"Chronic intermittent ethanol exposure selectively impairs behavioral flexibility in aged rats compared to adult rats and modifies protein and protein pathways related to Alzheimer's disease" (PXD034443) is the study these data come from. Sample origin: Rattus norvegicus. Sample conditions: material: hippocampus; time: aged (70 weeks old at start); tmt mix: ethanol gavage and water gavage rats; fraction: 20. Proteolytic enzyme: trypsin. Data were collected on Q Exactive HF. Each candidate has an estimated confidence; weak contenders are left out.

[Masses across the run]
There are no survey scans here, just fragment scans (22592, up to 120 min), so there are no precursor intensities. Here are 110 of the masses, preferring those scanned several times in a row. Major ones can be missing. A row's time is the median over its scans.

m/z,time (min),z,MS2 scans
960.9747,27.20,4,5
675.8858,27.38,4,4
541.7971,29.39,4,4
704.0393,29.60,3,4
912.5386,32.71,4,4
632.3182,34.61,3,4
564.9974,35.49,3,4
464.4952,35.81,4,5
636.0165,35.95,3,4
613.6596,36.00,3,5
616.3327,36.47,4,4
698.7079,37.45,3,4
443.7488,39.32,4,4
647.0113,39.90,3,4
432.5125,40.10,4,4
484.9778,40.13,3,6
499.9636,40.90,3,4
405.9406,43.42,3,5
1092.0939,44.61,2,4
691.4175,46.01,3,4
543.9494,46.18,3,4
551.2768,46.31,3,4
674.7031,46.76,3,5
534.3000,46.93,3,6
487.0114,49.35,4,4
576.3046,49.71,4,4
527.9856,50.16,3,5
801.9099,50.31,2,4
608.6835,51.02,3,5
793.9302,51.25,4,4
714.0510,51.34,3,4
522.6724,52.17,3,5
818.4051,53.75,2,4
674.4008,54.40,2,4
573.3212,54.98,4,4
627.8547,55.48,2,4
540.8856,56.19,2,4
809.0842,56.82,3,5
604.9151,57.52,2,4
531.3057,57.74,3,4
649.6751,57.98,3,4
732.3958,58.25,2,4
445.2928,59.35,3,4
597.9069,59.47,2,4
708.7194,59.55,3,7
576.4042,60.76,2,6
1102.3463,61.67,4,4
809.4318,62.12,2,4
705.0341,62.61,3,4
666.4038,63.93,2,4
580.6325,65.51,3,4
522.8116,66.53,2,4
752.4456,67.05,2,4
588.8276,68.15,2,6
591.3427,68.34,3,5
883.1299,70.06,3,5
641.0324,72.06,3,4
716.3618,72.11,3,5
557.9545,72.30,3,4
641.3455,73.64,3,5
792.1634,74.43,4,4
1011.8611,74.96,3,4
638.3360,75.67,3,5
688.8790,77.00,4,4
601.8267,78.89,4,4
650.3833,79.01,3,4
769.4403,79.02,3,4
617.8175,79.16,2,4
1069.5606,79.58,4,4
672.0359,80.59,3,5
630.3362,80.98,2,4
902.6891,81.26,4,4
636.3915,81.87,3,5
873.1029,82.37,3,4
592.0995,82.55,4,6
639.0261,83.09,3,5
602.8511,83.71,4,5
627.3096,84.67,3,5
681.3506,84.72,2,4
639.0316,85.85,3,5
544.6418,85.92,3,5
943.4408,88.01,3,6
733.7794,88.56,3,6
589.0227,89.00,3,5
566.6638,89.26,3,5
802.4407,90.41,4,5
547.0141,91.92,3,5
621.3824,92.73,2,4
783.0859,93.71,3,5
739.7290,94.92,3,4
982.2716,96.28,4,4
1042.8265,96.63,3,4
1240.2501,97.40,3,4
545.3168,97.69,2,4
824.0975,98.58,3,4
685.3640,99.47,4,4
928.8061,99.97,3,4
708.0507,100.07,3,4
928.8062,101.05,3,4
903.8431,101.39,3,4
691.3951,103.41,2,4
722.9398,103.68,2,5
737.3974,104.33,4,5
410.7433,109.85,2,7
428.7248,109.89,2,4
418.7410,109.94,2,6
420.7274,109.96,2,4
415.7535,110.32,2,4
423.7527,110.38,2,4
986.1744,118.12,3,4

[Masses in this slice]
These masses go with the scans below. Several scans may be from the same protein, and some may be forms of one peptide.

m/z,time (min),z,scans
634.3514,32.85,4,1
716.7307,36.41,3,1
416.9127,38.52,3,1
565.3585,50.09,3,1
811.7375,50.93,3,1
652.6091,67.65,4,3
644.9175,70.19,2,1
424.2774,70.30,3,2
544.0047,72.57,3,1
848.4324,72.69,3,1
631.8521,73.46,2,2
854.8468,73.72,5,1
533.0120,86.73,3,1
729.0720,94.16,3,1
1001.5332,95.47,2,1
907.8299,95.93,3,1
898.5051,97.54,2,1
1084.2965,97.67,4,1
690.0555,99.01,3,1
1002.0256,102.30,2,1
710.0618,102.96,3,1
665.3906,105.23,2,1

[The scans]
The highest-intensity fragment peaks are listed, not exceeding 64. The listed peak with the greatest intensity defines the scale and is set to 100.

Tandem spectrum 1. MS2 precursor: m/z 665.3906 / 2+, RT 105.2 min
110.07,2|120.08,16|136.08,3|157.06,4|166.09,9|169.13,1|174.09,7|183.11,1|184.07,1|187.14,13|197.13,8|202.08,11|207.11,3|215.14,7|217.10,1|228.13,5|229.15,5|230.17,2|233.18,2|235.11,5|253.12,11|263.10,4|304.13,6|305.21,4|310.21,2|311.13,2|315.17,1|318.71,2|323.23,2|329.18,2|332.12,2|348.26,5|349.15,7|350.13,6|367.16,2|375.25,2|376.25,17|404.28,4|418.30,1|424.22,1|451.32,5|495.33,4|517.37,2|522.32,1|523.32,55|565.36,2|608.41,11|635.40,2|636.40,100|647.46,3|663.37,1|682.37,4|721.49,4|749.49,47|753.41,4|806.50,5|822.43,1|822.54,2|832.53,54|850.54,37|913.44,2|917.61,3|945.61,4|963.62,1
Candidate peptides: {"(+304.21)-AFIITINSF": "99%"}
Protein: V-type proton ATPase subunit (Atp6v0d1, Q5M7T6)
Identified fragments:
mz,ion
120.08,imm. F
166.09,y1
174.09,int NS-CO
184.07,int NS-H2O
187.14,int IT-CO
197.13,int IT-H2O
202.08,int NS
215.14,int IT
228.13,int IN
235.11,y2-H2O
253.12,y2
305.21,tag ion
315.17,int INS
329.18,int TIN
348.26,a1
349.15,y3-H2O
350.13,y3-NH3
367.16,y3
376.25,b1
495.33,a2
523.32,b2
608.41,a3
636.40,b3
721.49,a4
749.49,b4
822.54,a5
832.53,b5-H2O
850.54,b5
945.61,b6-H2O
963.62,b6

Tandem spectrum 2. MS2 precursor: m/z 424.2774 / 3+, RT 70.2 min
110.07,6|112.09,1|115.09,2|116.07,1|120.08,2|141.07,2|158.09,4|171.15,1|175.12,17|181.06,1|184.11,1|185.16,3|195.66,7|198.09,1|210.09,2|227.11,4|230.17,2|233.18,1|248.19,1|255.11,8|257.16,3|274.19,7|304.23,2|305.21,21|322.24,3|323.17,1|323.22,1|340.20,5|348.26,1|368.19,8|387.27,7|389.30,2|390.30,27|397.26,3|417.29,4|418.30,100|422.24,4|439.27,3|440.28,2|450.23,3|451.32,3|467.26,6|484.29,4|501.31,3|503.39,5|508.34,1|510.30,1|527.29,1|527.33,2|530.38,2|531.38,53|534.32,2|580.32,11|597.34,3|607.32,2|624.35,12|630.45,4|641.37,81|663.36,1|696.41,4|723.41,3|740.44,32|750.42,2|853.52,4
Candidate peptides: {"(+304.21)-ILVGT(-18.01)NLVR": "90%"}
Protein: Vacuolar protein sorting-associated protein 35 (Vps35, A0A8I6AI89)
Identified fragments:
mz,ion
112.09,imm. R-NH3
141.07,int GT(-18.01)
158.09,y1-NH3
175.12,y1
198.09,int T(-18.01)N
255.11,int GT(-18.01)N
257.16,y2-NH3
274.19,y2
305.21,tag ion
368.19,int GT(-18.01)NL
387.27,y3
390.30,a1
418.30,b1
484.29,y4-NH3
501.31,y4
503.39,a2
531.38,b2
624.35,y6-NH3
630.45,b3
641.37,y6
723.41,y7-NH3
740.44,y7
853.52,y8

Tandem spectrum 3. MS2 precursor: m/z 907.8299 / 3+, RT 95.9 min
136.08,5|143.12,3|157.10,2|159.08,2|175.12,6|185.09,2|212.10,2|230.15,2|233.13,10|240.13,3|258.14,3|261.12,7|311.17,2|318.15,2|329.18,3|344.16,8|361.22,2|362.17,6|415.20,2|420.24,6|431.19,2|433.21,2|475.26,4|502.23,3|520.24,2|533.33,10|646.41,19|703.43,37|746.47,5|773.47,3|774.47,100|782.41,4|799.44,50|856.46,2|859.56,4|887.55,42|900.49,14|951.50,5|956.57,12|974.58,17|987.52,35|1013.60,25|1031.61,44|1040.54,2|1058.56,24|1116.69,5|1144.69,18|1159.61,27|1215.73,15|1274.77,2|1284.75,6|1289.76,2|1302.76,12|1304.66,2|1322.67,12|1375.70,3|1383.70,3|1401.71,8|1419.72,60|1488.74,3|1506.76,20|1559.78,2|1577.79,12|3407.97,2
Candidate peptides: {"(+304.21)-DLLGAISGIASPYTASTPNINSVR": "99%"}
Protein: Dedicator of cytokinesis 9 (Dock9, F1LSM8)
Identified fragments:
mz,ion
136.08,imm. Y
157.10,int SP-CO
159.08,int AS
175.12,y1
185.09,int SP
212.10,int PN
233.13,int PY-CO
240.13,int ISG-H2O
258.14,int ISG
261.12,int PY
329.18,int GAIS
344.16,int PYT-H2O
361.22,y3
362.17,int PYT
420.24,b1
433.21,int PYTA
475.26,y4
520.24,int PYTAS
533.33,b2
646.41,b3
703.43,b4
746.47,a5
774.47,b5
782.41,y7-NH3
799.44,y7
859.56,a6
887.55,b6
900.49,y8
956.57,b7-H2O
974.58,b7
987.52,y9
1013.60,b8-H2O
1031.61,b8
1040.54,y10-H2O
1058.56,y10
1116.69,a9
1144.69,b9
1159.61,y11
1215.73,b10
1274.77,a11
1284.75,b11-H2O
1302.76,b11
1304.66,y12-H2O
1322.67,y12
1401.71,y13-H2O
1419.72,y13
1488.74,y14-H2O
1506.76,y14
1559.78,y15-H2O
1577.79,y15

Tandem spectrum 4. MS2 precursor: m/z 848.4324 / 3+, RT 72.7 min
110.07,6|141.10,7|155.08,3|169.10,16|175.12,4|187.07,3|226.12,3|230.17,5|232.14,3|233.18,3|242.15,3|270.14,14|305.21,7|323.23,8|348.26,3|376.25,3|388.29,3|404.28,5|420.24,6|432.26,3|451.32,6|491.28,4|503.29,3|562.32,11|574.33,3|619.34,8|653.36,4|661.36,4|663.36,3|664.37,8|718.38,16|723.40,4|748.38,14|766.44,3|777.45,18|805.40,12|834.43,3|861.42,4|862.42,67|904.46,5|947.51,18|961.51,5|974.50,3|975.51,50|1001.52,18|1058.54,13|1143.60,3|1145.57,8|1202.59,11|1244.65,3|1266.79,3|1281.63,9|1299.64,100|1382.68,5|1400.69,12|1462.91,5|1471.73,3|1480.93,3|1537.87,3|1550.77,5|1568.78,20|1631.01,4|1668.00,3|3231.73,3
Candidate peptides: {"(+304.21)-N(+0.98)AAGEGGLPATPGSGPWGSAASLGR": "99%"}
Protein: Proline-rich transmembrane protein 3 (Prrt3, D3ZWQ0)
Identified fragments:
mz,ion
141.10,int PA-CO
155.08,int PG
169.10,int PA
175.12,y1
187.07,int GE
232.14,y2
270.14,int PAT
305.21,tag ion
420.24,b1
432.26,y4
491.28,b2
503.29,y5
562.32,b3
574.33,y6
619.34,b4
661.36,y7
718.38,y8
748.38,b5
805.40,b6
834.43,a7
862.42,b7
904.46,y9
947.51,a8
975.51,b8
1001.52,y10
1058.54,y11
1143.60,b10
1145.57,y12
1202.59,y13
1244.65,b11
1281.63,y14-H2O
1299.64,y14
1382.68,y15-H2O
1400.69,y15
1471.73,y16
1550.77,y17-H2O
1568.78,y17

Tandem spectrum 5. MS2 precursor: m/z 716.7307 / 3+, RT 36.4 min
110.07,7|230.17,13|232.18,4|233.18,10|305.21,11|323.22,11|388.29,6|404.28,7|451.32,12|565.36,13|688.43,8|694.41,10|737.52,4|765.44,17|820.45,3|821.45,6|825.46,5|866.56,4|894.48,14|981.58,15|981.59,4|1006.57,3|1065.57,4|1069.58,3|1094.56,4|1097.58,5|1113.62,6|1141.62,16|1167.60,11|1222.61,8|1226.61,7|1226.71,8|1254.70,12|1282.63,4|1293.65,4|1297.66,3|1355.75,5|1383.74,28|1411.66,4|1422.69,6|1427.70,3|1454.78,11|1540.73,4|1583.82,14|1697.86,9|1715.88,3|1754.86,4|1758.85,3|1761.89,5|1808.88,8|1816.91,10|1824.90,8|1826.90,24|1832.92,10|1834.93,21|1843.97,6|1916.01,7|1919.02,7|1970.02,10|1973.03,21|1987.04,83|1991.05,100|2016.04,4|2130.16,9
Candidate peptides: {"(+304.21)-K(+304.21)EDC(+57.02)IEAENK(+304.21)": "99%"}
Protein: RING-type E3 ubiquitin transferase (Dzip3, D4A1V8)
Identified fragments:
mz,ion
305.21,tag ion
451.32,y1
565.36,y2
694.41,y3
737.52,b1
765.44,y4
866.56,b2
894.48,y5
981.59,b3
1113.62,a4
1141.62,b4
1167.60,y7
1226.71,a5
1254.70,b5
1282.63,y8
1355.75,a6
1383.74,b6
1411.66,y9
1454.78,b7
1583.82,b8
1697.86,b9

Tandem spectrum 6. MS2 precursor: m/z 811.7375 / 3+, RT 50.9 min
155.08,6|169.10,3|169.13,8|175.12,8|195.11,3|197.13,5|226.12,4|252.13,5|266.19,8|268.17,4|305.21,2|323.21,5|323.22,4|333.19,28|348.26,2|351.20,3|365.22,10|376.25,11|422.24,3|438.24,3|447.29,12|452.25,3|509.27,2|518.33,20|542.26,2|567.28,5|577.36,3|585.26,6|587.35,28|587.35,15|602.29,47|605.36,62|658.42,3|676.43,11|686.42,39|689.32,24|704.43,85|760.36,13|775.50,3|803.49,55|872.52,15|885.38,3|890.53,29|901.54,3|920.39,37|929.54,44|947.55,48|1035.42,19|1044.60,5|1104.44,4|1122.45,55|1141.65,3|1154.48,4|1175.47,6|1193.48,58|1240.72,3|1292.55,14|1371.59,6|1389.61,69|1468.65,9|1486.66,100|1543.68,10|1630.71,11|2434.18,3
Candidate peptides: {"(+304.21)-AAASVVSGPPVASDC(+57.02)ASPGDSAR": "99%"}
Protein: Caskin-1 (Caskin1, Q8VHK2)
Identified fragments:
mz,ion
155.08,int GP
169.13,int PV-CO
175.12,y1
195.11,int PP
197.13,int PV
252.13,int GPP
268.17,int PVA
305.21,tag ion
333.19,y3
348.26,a1
351.20,int GPPV
365.22,int PPVA
376.25,b1
447.29,b2
452.25,int PPVAS
518.33,b3
567.28,int PPVASD
577.36,a4
585.26,y6-NH3
587.35,b4-H2O
602.29,y6
605.36,b4
676.43,a5
686.42,b5-H2O
689.32,y7
704.43,b5
760.36,y8
775.50,a6
803.49,b6
872.52,b7-H2O
890.53,b7
920.39,y9
929.54,b8-H2O
947.55,b8
1035.42,y10
1044.60,b9
1104.44,y11-H2O
1122.45,y11
1141.65,b10
1175.47,y12-H2O
1193.48,y12
1240.72,b11
1292.55,y13
1371.59,y14-H2O
1389.61,y14
1468.65,y15-H2O
1486.66,y15
1543.68,y16
1630.71,y17

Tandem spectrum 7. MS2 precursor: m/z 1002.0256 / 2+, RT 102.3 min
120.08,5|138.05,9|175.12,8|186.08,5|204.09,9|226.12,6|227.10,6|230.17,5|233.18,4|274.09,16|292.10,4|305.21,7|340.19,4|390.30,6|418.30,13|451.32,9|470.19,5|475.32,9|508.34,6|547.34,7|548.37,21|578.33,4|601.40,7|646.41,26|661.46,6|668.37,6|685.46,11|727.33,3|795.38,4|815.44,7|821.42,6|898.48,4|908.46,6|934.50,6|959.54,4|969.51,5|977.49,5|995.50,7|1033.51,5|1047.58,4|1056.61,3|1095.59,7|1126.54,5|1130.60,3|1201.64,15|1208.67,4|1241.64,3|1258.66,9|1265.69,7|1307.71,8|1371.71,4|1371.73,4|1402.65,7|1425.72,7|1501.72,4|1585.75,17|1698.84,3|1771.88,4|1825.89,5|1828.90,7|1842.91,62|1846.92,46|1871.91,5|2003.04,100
Candidate peptides: {"(+304.21)-LC(+57.02)C(+57.02)GLSMFEVILTR": "99%"}
Protein: Cytoplasmic FMR1-interacting protein (Cyfip2, A0A0G2JT63)
Identified fragments:
mz,ion
120.08,imm. F
175.12,y1
305.21,tag ion
390.30,a1
418.30,b1
578.33,b2
601.40,y5
795.38,b4
908.46,b5
977.49,b6-H2O
995.50,b6
1095.59,y9
1126.54,b7
1208.67,y10
1265.69,y11
1402.65,b9
1425.72,y12
1501.72,b10
1585.75,y13
2003.04,precursor

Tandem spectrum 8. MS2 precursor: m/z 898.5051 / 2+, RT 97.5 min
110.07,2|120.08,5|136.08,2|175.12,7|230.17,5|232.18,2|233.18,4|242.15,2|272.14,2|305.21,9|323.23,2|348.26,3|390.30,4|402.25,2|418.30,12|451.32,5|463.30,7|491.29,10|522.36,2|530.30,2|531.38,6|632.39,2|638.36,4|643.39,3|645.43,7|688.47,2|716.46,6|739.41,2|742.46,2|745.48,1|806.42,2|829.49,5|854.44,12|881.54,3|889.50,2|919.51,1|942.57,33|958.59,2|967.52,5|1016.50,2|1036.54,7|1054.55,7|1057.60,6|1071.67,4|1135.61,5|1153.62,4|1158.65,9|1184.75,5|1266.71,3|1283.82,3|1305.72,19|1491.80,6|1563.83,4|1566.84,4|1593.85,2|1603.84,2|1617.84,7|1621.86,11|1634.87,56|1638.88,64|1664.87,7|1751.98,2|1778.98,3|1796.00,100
Candidate peptides: {"(+304.21)-WFTDLSVLQLNR": "99%"}
Protein: Dedicator of cytokinesis 7 (Dock7, A0A8I6ACL2)
Identified fragments:
mz,ion
120.08,imm. F
175.12,y1
272.14,y2-NH3
305.21,tag ion
402.25,y3
463.30,a1
491.29,b1
530.30,y4
638.36,b2
643.39,y5
739.41,b3
742.46,y6
829.49,y7
854.44,b4
889.50,precursor-H2O++
942.57,y8
967.52,b5
1036.54,b6-H2O
1054.55,b6
1057.60,y9
1135.61,b7-H2O
1153.62,b7
1158.65,y10
1266.71,b8
1305.72,y11
1796.00,precursor

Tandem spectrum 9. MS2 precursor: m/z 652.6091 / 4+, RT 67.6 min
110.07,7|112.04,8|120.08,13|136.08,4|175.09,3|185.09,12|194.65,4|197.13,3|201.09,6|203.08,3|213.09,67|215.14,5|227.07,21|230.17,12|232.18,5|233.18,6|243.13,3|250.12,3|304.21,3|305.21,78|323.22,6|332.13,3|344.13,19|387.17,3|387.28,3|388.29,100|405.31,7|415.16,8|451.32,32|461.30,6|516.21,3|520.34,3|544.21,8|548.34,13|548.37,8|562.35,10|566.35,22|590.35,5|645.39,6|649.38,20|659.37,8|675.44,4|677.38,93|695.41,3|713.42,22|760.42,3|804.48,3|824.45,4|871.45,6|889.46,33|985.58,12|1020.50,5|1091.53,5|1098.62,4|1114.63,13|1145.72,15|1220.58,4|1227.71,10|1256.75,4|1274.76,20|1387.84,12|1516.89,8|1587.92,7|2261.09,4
Candidate peptides: {"(+42.01)-SDK(+304.21)PDMAEIEK(+304.21)FDK(+304.21)": "99%"}
Protein: Thymosin beta-4 (Tmsb4x, P62329)
Identified fragments:
mz,ion
120.08,imm. F
175.09,int MA-CO
185.09,int PD-CO
201.09,int AE
203.08,int MA
213.09,int PD
215.14,int EI-CO
227.07,b2-H2O
243.13,int EI
305.21,tag ion
332.13,int MAE
344.13,int PDM
415.16,int PDMA
451.32,y1
544.21,int PDMAE
548.34,y2-H2O
562.35,int EK(+304.21)
566.35,y2
645.39,int DK(+304.21)P
649.38,a3
659.37,b3-H2O
675.44,int IEK(+304.21)
677.38,b3
695.41,y3-H2O
713.42,y3
760.42,int DK(+304.21)PD
804.48,int EIEK(+304.21)
824.45,int EK(+304.21)FD
871.45,b5-H2O
889.46,b5
1020.50,b6
1091.53,b7
1145.72,y4
1220.58,b8
1256.75,y5-H2O
1274.76,y5
1387.84,y6
1516.89,y7
1587.92,y8

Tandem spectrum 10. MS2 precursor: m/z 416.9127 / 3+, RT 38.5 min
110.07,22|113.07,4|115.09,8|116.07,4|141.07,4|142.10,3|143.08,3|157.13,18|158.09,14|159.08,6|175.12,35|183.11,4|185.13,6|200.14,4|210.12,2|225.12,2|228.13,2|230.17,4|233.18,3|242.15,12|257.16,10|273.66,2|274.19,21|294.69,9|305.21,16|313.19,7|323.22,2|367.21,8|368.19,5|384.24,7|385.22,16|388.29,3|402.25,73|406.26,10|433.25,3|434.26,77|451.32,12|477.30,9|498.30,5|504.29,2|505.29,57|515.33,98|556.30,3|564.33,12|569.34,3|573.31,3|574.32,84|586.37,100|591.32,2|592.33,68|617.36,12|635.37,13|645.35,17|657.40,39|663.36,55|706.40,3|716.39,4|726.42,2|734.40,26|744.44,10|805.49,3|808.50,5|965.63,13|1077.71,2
Candidate peptides: {"(+304.21)-EASAALQVR": "99%"}
Protein: Caskin-1 (Caskin1, Q8VHK2)
Identified fragments:
mz,ion
115.09,int AA-CO
141.07,int AS-H2O
143.08,int AA
157.13,int AL-CO
158.09,y1-NH3
159.08,int AS
175.12,y1
185.13,int AL
200.14,int QV-CO
228.13,int QV
242.15,int LQ
257.16,y2-NH3
274.19,y2
305.21,tag ion
313.19,int ALQ
384.24,y3-H2O
385.22,y3-NH3
402.25,y3
406.26,a1
434.26,b1
477.30,a2
498.30,y4-NH3
505.29,b2
515.33,y4
564.33,a3
569.34,y5-NH3
574.32,b3-H2O
586.37,y5
592.33,b3
635.37,a4
645.35,b4-H2O
657.40,y6
663.36,b4
706.40,a5
716.39,b5-H2O
726.42,y7-H2O
734.40,b5
744.44,y7

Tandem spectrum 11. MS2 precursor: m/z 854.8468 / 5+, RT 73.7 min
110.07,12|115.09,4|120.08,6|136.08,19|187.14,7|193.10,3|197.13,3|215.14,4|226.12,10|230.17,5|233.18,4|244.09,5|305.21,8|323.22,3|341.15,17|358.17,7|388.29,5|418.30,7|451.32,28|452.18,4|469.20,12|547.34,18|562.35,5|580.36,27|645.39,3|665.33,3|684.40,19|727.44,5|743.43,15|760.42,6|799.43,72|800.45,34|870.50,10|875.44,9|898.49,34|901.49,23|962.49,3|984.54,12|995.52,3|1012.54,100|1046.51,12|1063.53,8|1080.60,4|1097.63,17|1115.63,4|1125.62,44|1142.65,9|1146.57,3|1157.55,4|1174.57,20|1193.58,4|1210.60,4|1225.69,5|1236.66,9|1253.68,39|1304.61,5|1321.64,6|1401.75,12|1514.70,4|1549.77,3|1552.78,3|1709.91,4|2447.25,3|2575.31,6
Candidate peptides: {"(+304.21)-LEHDVNIQFPDK(+304.21)DDGNQPQDQITITGYEK(+304.21)": "99%"}
Protein: Vigilin (Hdlbp, Q9Z1A6)
Identified fragments:
mz,ion
110.07,imm. H
120.08,imm. F
136.08,imm. Y
187.14,int IT-CO
197.13,int IT-H2O
215.14,int IT
226.12,int QP
244.09,int QD
305.21,tag ion
341.15,int PQD
418.30,b1
451.32,y1
469.20,int QPQD
547.34,b2
562.35,y2-H2O
580.36,y2
645.39,int PDK(+304.21)
684.40,b3
743.43,y3
760.42,int PDK(+304.21)D
799.43,b4
800.45,y4
870.50,a5
875.44,int PDK(+304.21)DD
898.49,b5
901.49,y5
984.54,a6
995.52,b6-NH3
1012.54,b6
1097.63,a7
1115.63,y7
1125.62,b7
1225.69,a8
1236.66,b8-NH3
1253.68,b8

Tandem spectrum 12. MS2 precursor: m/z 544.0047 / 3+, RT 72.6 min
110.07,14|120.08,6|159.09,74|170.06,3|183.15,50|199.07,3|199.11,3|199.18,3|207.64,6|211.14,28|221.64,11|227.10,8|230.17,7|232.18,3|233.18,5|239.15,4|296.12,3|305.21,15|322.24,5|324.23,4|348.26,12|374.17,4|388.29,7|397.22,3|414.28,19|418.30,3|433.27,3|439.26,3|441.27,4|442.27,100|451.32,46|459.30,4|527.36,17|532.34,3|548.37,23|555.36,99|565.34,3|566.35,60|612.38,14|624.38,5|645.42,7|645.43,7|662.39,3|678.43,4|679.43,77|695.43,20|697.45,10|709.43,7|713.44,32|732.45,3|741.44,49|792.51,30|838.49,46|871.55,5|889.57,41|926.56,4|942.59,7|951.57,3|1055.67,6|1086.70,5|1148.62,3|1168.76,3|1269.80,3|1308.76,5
Candidate peptides: {"(+304.21)-HLWPLLDK(+304.21)": "99%"}
Protein: Isoamyl acetate-hydrolyzing esterase 1 homolog (Iah1, Q711G3)
Identified fragments:
mz,ion
110.07,imm. H
159.09,imm. W
183.15,int PL-CO
211.14,int PL
221.64,b1++
305.21,tag ion
324.23,int PLL
397.22,int LWP
414.28,a1
439.26,int PLLD
442.27,b1
451.32,y1
527.36,a2
555.36,b2
566.35,y2
679.43,y3
713.44,a3
741.44,b3
792.51,y4
838.49,b4
871.55,y5-H2O
889.57,y5
951.57,b5

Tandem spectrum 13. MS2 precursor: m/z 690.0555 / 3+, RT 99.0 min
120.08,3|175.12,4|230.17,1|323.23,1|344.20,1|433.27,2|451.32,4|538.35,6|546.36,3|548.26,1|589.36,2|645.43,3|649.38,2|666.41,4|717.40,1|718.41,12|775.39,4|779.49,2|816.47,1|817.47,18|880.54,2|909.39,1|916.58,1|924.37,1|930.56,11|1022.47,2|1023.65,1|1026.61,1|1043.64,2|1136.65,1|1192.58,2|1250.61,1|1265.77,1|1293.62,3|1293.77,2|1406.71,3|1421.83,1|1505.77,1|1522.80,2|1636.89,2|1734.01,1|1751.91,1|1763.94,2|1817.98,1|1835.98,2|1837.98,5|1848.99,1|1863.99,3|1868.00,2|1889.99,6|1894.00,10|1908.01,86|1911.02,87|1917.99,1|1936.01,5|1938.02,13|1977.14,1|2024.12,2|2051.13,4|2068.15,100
Candidate peptides: {"(+304.21)-QIVLTGILEQVVNC(+57.02)R and a sodium ion in place of a proton (+21.982 Da), position not fixed by the fragments": "40%"}
Protein: Vacuolar protein sorting-associated protein 35 (Vps35, A0A8I6AI89), if the peptide is right
Identified fragments:
mz,ion
175.12,y1
433.27,b1
546.36,b2
548.26,y4
645.43,b3
775.39,y6
909.39,y7-NH3
916.58,b6
1022.47,y8-NH3
1192.58,y10-NH3
1265.77,a9
1293.62,y11-NH3
1293.77,b9
1406.71,y12-NH3
1421.83,b10
1505.77,y13-NH3
1522.80,y13
1734.01,b13
2068.15,precursor

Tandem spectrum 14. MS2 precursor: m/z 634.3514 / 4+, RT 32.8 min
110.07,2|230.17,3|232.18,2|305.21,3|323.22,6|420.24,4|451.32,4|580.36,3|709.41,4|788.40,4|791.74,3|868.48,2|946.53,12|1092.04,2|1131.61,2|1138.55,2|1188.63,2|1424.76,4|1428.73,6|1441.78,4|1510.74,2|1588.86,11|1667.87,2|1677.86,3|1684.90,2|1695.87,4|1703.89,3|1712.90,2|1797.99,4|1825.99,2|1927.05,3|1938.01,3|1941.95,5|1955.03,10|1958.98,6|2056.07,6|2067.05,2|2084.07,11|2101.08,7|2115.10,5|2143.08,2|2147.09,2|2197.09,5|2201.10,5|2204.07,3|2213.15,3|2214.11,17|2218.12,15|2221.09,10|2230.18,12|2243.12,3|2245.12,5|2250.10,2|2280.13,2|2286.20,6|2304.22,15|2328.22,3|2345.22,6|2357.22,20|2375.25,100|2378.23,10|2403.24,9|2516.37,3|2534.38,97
Candidate peptides: {"(+304.21)-IRQEDGQGPRPSSIEEK(+304.21)": "99%"}
Protein: Caskin-1 (Caskin1, Q8VHK2)
Identified fragments:
mz,ion
305.21,tag ion
451.32,y1
580.36,y2
709.41,y3
946.53,b5
1131.61,b7
1188.63,b8
1424.76,b10-NH3
1441.78,b10
1588.86,y12
1684.90,a13
1695.87,b13-NH3
1703.89,y13
1712.90,b13
1797.99,a14
1825.99,b14
1938.01,b15-NH3
1955.03,b15
2056.07,a16
2067.05,b16-NH3
2084.07,b16
2534.38,precursor

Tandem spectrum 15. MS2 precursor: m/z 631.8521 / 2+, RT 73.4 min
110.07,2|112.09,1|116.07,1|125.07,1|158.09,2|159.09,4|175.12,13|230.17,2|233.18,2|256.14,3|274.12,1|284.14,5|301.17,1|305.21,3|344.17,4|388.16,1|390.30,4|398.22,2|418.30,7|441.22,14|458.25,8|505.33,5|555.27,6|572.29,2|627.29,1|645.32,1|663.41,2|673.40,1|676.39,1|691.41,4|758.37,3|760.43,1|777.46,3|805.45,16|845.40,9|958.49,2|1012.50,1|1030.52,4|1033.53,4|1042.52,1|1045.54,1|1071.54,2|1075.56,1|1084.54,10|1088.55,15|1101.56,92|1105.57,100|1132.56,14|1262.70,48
Candidate peptides: {"(+304.21)-ISWNPWR": "99%"}
Protein: Proline-rich transmembrane protein 3 (Prrt3, D3ZWQ0)
Identified fragments:
mz,ion
112.09,imm. R-NH3
158.09,y1-NH3
159.09,imm. W
175.12,y1
305.21,tag ion
344.17,y2-NH3
388.16,int SWN
390.30,a1
418.30,b1
441.22,y3-NH3
458.25,y3
505.33,b2
555.27,y4-NH3
572.29,y4
663.41,a3
673.40,b3-H2O
691.41,b3
758.37,y5
777.46,a4
805.45,b4
845.40,y6
1262.70,precursor

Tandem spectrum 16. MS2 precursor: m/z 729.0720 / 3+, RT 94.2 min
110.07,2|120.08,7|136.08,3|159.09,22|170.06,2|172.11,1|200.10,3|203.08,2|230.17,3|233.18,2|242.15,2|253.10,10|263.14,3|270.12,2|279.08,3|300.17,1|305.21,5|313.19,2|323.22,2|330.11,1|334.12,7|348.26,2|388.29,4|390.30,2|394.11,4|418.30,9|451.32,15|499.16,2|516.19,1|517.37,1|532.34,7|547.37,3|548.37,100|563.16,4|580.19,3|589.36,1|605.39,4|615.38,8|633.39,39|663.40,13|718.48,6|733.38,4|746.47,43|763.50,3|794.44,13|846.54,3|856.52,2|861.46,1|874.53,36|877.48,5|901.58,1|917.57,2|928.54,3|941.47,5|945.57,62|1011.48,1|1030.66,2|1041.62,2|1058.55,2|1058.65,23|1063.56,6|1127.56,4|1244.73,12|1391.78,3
Candidate peptides: {"(+304.21)-INTLQAIWM(+15.99)MDPK(+304.21)": "99%"}
Protein: Heat shock protein 75 kDa, mitochondrial (Trap1, Q5XHZ0)
Identified fragments:
mz,ion
159.09,imm. W
172.11,int QA-CO
200.10,int QA
242.15,int LQ
279.08,int M(+15.99)M
300.17,int IW
305.21,tag ion
313.19,int LQA
334.12,int WM(+15.99)
390.30,a1
394.11,int M(+15.99)MD
418.30,b1
451.32,y1
532.34,b2
548.37,y2
580.19,int WM(+15.99)MD
605.39,a3
615.38,b3-H2O
633.39,b3
663.40,y3
718.48,a4
746.47,b4
794.44,y4
846.54,a5
856.52,b5-H2O
874.53,b5
877.48,y5-CH4SO
917.57,a6
928.54,b6-NH3
941.47,y5
945.57,b6
1030.66,a7
1041.62,b7-NH3
1058.65,b7
1063.56,y6-CH4SO
1127.56,y6
1244.73,b8
1391.78,b9

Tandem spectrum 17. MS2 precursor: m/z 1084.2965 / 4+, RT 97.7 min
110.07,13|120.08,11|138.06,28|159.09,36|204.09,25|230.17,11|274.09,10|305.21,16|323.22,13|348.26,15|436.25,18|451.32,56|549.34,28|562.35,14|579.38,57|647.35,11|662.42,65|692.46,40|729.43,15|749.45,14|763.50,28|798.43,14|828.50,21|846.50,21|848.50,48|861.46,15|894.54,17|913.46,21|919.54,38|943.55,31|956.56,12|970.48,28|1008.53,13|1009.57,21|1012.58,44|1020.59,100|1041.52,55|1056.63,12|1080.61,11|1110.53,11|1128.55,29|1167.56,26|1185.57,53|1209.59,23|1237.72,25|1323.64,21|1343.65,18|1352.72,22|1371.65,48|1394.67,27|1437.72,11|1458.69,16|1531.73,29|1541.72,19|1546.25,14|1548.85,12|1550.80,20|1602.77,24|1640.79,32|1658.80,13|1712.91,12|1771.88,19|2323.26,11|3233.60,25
Candidate peptides: {"(+304.21)-SFSTADGASGWSTVLLQEEEVTADPVGTNADMAIQK(+304.21)": "99%"}
Protein: Paralemmin A kinase anchor protein (Pakap, A0A8I6ADB4)
Identified fragments:
mz,ion
120.08,imm. F
159.09,imm. W
305.21,tag ion
451.32,y1
562.35,y2-NH3
579.38,y2
692.46,y3
763.50,y4
798.43,b5
894.54,y5
913.46,b6
970.48,b7
1009.57,y6
1041.52,b8
1080.61,y7
1110.53,b9-H2O
1128.55,b9
1167.56,b10-H2O
1185.57,b10
1343.65,a11
1352.72,y10
1371.65,b11
1458.69,b12
1541.72,b13-H2O
1548.85,y12
1640.79,b14-H2O
1658.80,b14
1771.88,b15

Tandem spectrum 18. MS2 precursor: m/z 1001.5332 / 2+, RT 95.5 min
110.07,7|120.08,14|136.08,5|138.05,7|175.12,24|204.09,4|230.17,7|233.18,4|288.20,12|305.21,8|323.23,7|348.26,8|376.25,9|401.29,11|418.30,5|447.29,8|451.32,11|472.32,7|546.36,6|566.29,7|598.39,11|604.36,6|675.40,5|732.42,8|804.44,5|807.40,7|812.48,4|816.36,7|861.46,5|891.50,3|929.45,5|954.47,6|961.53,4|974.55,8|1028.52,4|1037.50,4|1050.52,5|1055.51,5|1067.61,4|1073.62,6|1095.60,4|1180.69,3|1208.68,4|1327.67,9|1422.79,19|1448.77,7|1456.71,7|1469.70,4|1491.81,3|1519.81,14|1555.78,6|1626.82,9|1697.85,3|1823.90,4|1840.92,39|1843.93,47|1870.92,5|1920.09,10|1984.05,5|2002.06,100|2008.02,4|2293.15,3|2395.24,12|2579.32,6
Candidate peptides: {"(+304.21)-LQEEELLATHMDIR": "90%"}
Protein: Coiled-coil domain-containing protein 50 (Ccdc50, Q810U0)
Identified fragments:
mz,ion
110.07,imm. H
175.12,y1
288.20,y2
305.21,tag ion
418.30,b1
546.36,b2
675.40,b3
804.44,b4
1327.67,y11
1456.71,y12
1697.85,b12-NH3
2002.06,precursor

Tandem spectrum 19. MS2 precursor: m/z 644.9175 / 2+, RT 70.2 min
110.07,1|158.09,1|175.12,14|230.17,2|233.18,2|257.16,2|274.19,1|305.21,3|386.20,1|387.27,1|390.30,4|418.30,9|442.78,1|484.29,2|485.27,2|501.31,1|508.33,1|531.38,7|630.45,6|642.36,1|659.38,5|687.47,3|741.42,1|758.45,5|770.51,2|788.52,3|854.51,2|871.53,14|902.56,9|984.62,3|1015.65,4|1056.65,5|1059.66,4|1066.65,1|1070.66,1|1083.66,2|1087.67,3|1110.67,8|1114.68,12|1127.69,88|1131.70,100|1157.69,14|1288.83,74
Against scan 2, this peptide measures about 18.01 Da heavier. The peaks in common include that scan's b1, b2, b3, y1, y2, y3 and y4. Shifted by that mass: that scan's y6 to 659.38, y7 to 758.45, y8 to 871.53.
Candidate peptides: {"(+304.21)-ILVGTNLVR": "99%"}
Protein: Vacuolar protein sorting-associated protein 35 (Vps35, A0A8I6AI89)
Identified fragments:
mz,ion
158.09,y1-NH3
175.12,y1
257.16,y2-NH3
274.19,y2
305.21,tag ion
386.20,int GTNL
387.27,y3
390.30,a1
418.30,b1
484.29,y4-NH3
501.31,y4
531.38,b2
630.45,b3
642.36,y6-NH3
659.38,y6
687.47,b4
741.42,y7-NH3
758.45,y7
770.51,b5-H2O
788.52,b5
854.51,y8-NH3
871.53,y8
902.56,b6
1015.65,b7
1288.83,precursor

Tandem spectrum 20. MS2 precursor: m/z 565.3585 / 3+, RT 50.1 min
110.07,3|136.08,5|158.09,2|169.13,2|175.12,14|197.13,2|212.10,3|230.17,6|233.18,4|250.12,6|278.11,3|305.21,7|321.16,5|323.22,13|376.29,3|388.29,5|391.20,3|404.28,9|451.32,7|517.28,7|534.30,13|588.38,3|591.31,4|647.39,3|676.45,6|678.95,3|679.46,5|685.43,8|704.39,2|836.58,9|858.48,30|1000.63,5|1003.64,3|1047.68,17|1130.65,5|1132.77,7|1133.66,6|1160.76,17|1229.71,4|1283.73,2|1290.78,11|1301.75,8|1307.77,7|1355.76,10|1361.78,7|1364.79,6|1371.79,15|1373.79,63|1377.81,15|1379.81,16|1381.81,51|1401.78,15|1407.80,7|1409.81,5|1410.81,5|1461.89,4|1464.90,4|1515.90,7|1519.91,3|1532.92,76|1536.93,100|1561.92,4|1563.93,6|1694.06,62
Candidate peptides: {"(+304.21)-VK(+304.21)PNIPVYR": "99%"}
Protein: N-acetylgalactosamine-6-sulfatase (Galns, Q32KJ6)
Identified fragments:
mz,ion
136.08,imm. Y
158.09,y1-NH3
175.12,y1
305.21,tag ion
321.16,y2-NH3
376.29,a1
404.28,b1
517.28,y4-NH3
534.30,y4
647.39,y5
678.95,b7++
836.58,b2
858.48,y7
1047.68,b4
1132.77,a5
1160.76,b5
1290.78,y8
1694.06,precursor

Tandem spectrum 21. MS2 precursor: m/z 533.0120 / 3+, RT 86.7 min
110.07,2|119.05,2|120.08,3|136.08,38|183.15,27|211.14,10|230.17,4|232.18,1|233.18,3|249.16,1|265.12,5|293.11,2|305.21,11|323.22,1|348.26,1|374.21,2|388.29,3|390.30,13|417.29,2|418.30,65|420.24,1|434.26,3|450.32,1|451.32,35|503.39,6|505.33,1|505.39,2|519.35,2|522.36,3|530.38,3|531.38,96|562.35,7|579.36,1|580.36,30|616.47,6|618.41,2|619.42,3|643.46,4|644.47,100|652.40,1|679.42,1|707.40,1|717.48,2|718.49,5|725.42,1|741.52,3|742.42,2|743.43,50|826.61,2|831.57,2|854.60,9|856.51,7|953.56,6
Candidate peptides: {"(+304.21)-LIIPIYEK(+304.21)": "99%"}
Protein: Dedicator of cytokinesis 9 (Dock9, F1LSM8)
Identified fragments:
mz,ion
136.08,imm. Y
183.15,int IP-CO
211.14,int IP
265.12,int YE-CO
293.11,int YE
305.21,tag ion
374.21,int PIY
390.30,a1
418.30,b1
420.24,y4-NH3++
451.32,y1
503.39,a2
531.38,b2
562.35,y2-H2O
580.36,y2
616.47,a3
644.47,b3
725.42,y3-H2O
741.52,b4
743.43,y3
826.61,a5
854.60,b5
856.51,y4
953.56,y5

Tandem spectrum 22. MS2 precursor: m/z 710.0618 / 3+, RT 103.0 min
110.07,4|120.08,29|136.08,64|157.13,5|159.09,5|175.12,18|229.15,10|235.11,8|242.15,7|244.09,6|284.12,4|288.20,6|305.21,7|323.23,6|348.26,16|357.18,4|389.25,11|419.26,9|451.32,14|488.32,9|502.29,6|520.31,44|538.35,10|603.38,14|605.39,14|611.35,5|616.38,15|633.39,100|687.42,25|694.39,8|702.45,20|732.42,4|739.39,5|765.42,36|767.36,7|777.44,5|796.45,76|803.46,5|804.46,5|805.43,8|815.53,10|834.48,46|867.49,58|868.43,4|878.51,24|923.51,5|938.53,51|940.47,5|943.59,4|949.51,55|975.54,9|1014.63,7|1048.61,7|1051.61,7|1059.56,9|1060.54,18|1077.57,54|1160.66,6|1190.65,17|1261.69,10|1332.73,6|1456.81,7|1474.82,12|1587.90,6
Candidate peptides: {"(+304.21)-NTIYAALQDFAQVTLR": "99%"}
Protein: Cytoplasmic FMR1-interacting protein (Cyfip2, A0A0G2JT63)
Identified fragments:
mz,ion
120.08,imm. F
136.08,imm. Y
175.12,y1
235.11,int YA
242.15,int LQ
244.09,int QD
288.20,y2
305.21,tag ion
357.18,int LQD
389.25,y3
419.26,b1
488.32,y4
502.29,b2-H2O
520.31,b2
605.39,a3
616.38,y5
633.39,b3
687.42,y6
739.39,y13-H2O++
796.45,b4
834.48,y7
867.49,b5
938.53,b6
949.51,y8
1051.61,b7
1059.56,y9-H2O
1060.54,y9-NH3
1077.57,y9
1190.65,y10
1261.69,y11
1332.73,y12

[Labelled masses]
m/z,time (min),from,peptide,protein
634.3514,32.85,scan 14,(+304.21)-IRQEDGQGPRPSSIEEK(+304.21),Caskin1
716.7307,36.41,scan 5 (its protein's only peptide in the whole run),(+304.21)-K(+304.21)EDC(+57.02)IEAENK(+304.21),Dzip3 (rests on one peptide)
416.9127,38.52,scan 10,(+304.21)-EASAALQVR,Caskin1
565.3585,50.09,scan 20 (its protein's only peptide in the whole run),(+304.21)-VK(+304.21)PNIPVYR,Galns (rests on one peptide)
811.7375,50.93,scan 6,(+304.21)-AAASVVSGPPVASDC(+57.02)ASPGDSAR,Caskin1
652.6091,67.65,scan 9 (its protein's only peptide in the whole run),(+42.01)-SDK(+304.21)PDMAEIEK(+304.21)FDK(+304.21),Tmsb4x (rests on one peptide)
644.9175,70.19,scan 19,(+304.21)-ILVGTNLVR,Vps35
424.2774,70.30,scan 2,(+304.21)-ILVGT(-18.01)NLVR,Vps35
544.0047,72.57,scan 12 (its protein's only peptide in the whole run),(+304.21)-HLWPLLDK(+304.21),Iah1 (rests on one peptide)
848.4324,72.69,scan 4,(+304.21)-N(+0.98)AAGEGGLPATPGSGPWGSAASLGR,Prrt3
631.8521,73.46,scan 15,(+304.21)-ISWNPWR,Prrt3
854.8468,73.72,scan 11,(+304.21)-LEHDVNIQFPDK(+304.21)DDGNQPQDQITITGYEK(+304.21),Hdlbp
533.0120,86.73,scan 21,(+304.21)-LIIPIYEK(+304.21),Dock9
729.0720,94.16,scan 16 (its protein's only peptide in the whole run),(+304.21)-INTLQAIWM(+15.99)MDPK(+304.21),Trap1 (rests on one peptide)
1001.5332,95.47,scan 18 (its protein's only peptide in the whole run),(+304.21)-LQEEELLATHMDIR,Ccdc50 (rests on one peptide)
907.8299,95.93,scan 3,(+304.21)-DLLGAISGIASPYTASTPNINSVR,Dock9
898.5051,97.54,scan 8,(+304.21)-WFTDLSVLQLNR,Dock7
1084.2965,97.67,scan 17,(+304.21)-SFSTADGASGWSTVLLQEEEVTADPVGTNADMAIQK(+304.21),Pakap
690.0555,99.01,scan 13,(+304.21)-QIVLTGILEQVVNC(+57.02)R with a sodium ion in place of a proton (+21.982 Da) (unlocalised) (only a guess),"Vps35, if the peptide is right"
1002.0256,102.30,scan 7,(+304.21)-LC(+57.02)C(+57.02)GLSMFEVILTR,Cyfip2
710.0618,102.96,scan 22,(+304.21)-NTIYAALQDFAQVTLR,Cyfip2
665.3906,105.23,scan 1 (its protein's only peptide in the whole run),(+304.21)-AFIITINSF,Atp6v0d1 (rests on one peptide)

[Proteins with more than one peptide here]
- Scans 3 and 21: 2 peptides of Dedicator of cytokinesis 9 (Dock9, F1LSM8). These scans cover residues 1222-1245 and 1763-1770 of its 2116 residues.
- Scans 4 and 15: 2 peptides of Proline-rich transmembrane protein 3 (Prrt3, D3ZWQ0). These scans cover residues 752-776 and 911-917 of its 978 residues.
- Scans 6, 10 and 14: 3 peptides of Caskin-1 (Caskin1, Q8VHK2). These scans cover residues 279-287, 1346-1368 and 1389-1405 of its 1430 residues.
- Scans 7 and 22: 2 peptides of Cytoplasmic FMR1-interacting protein (Cyfip2, A0A0G2JT63). These scans cover residues 477-492 and 1110-1123 of its 1278 residues.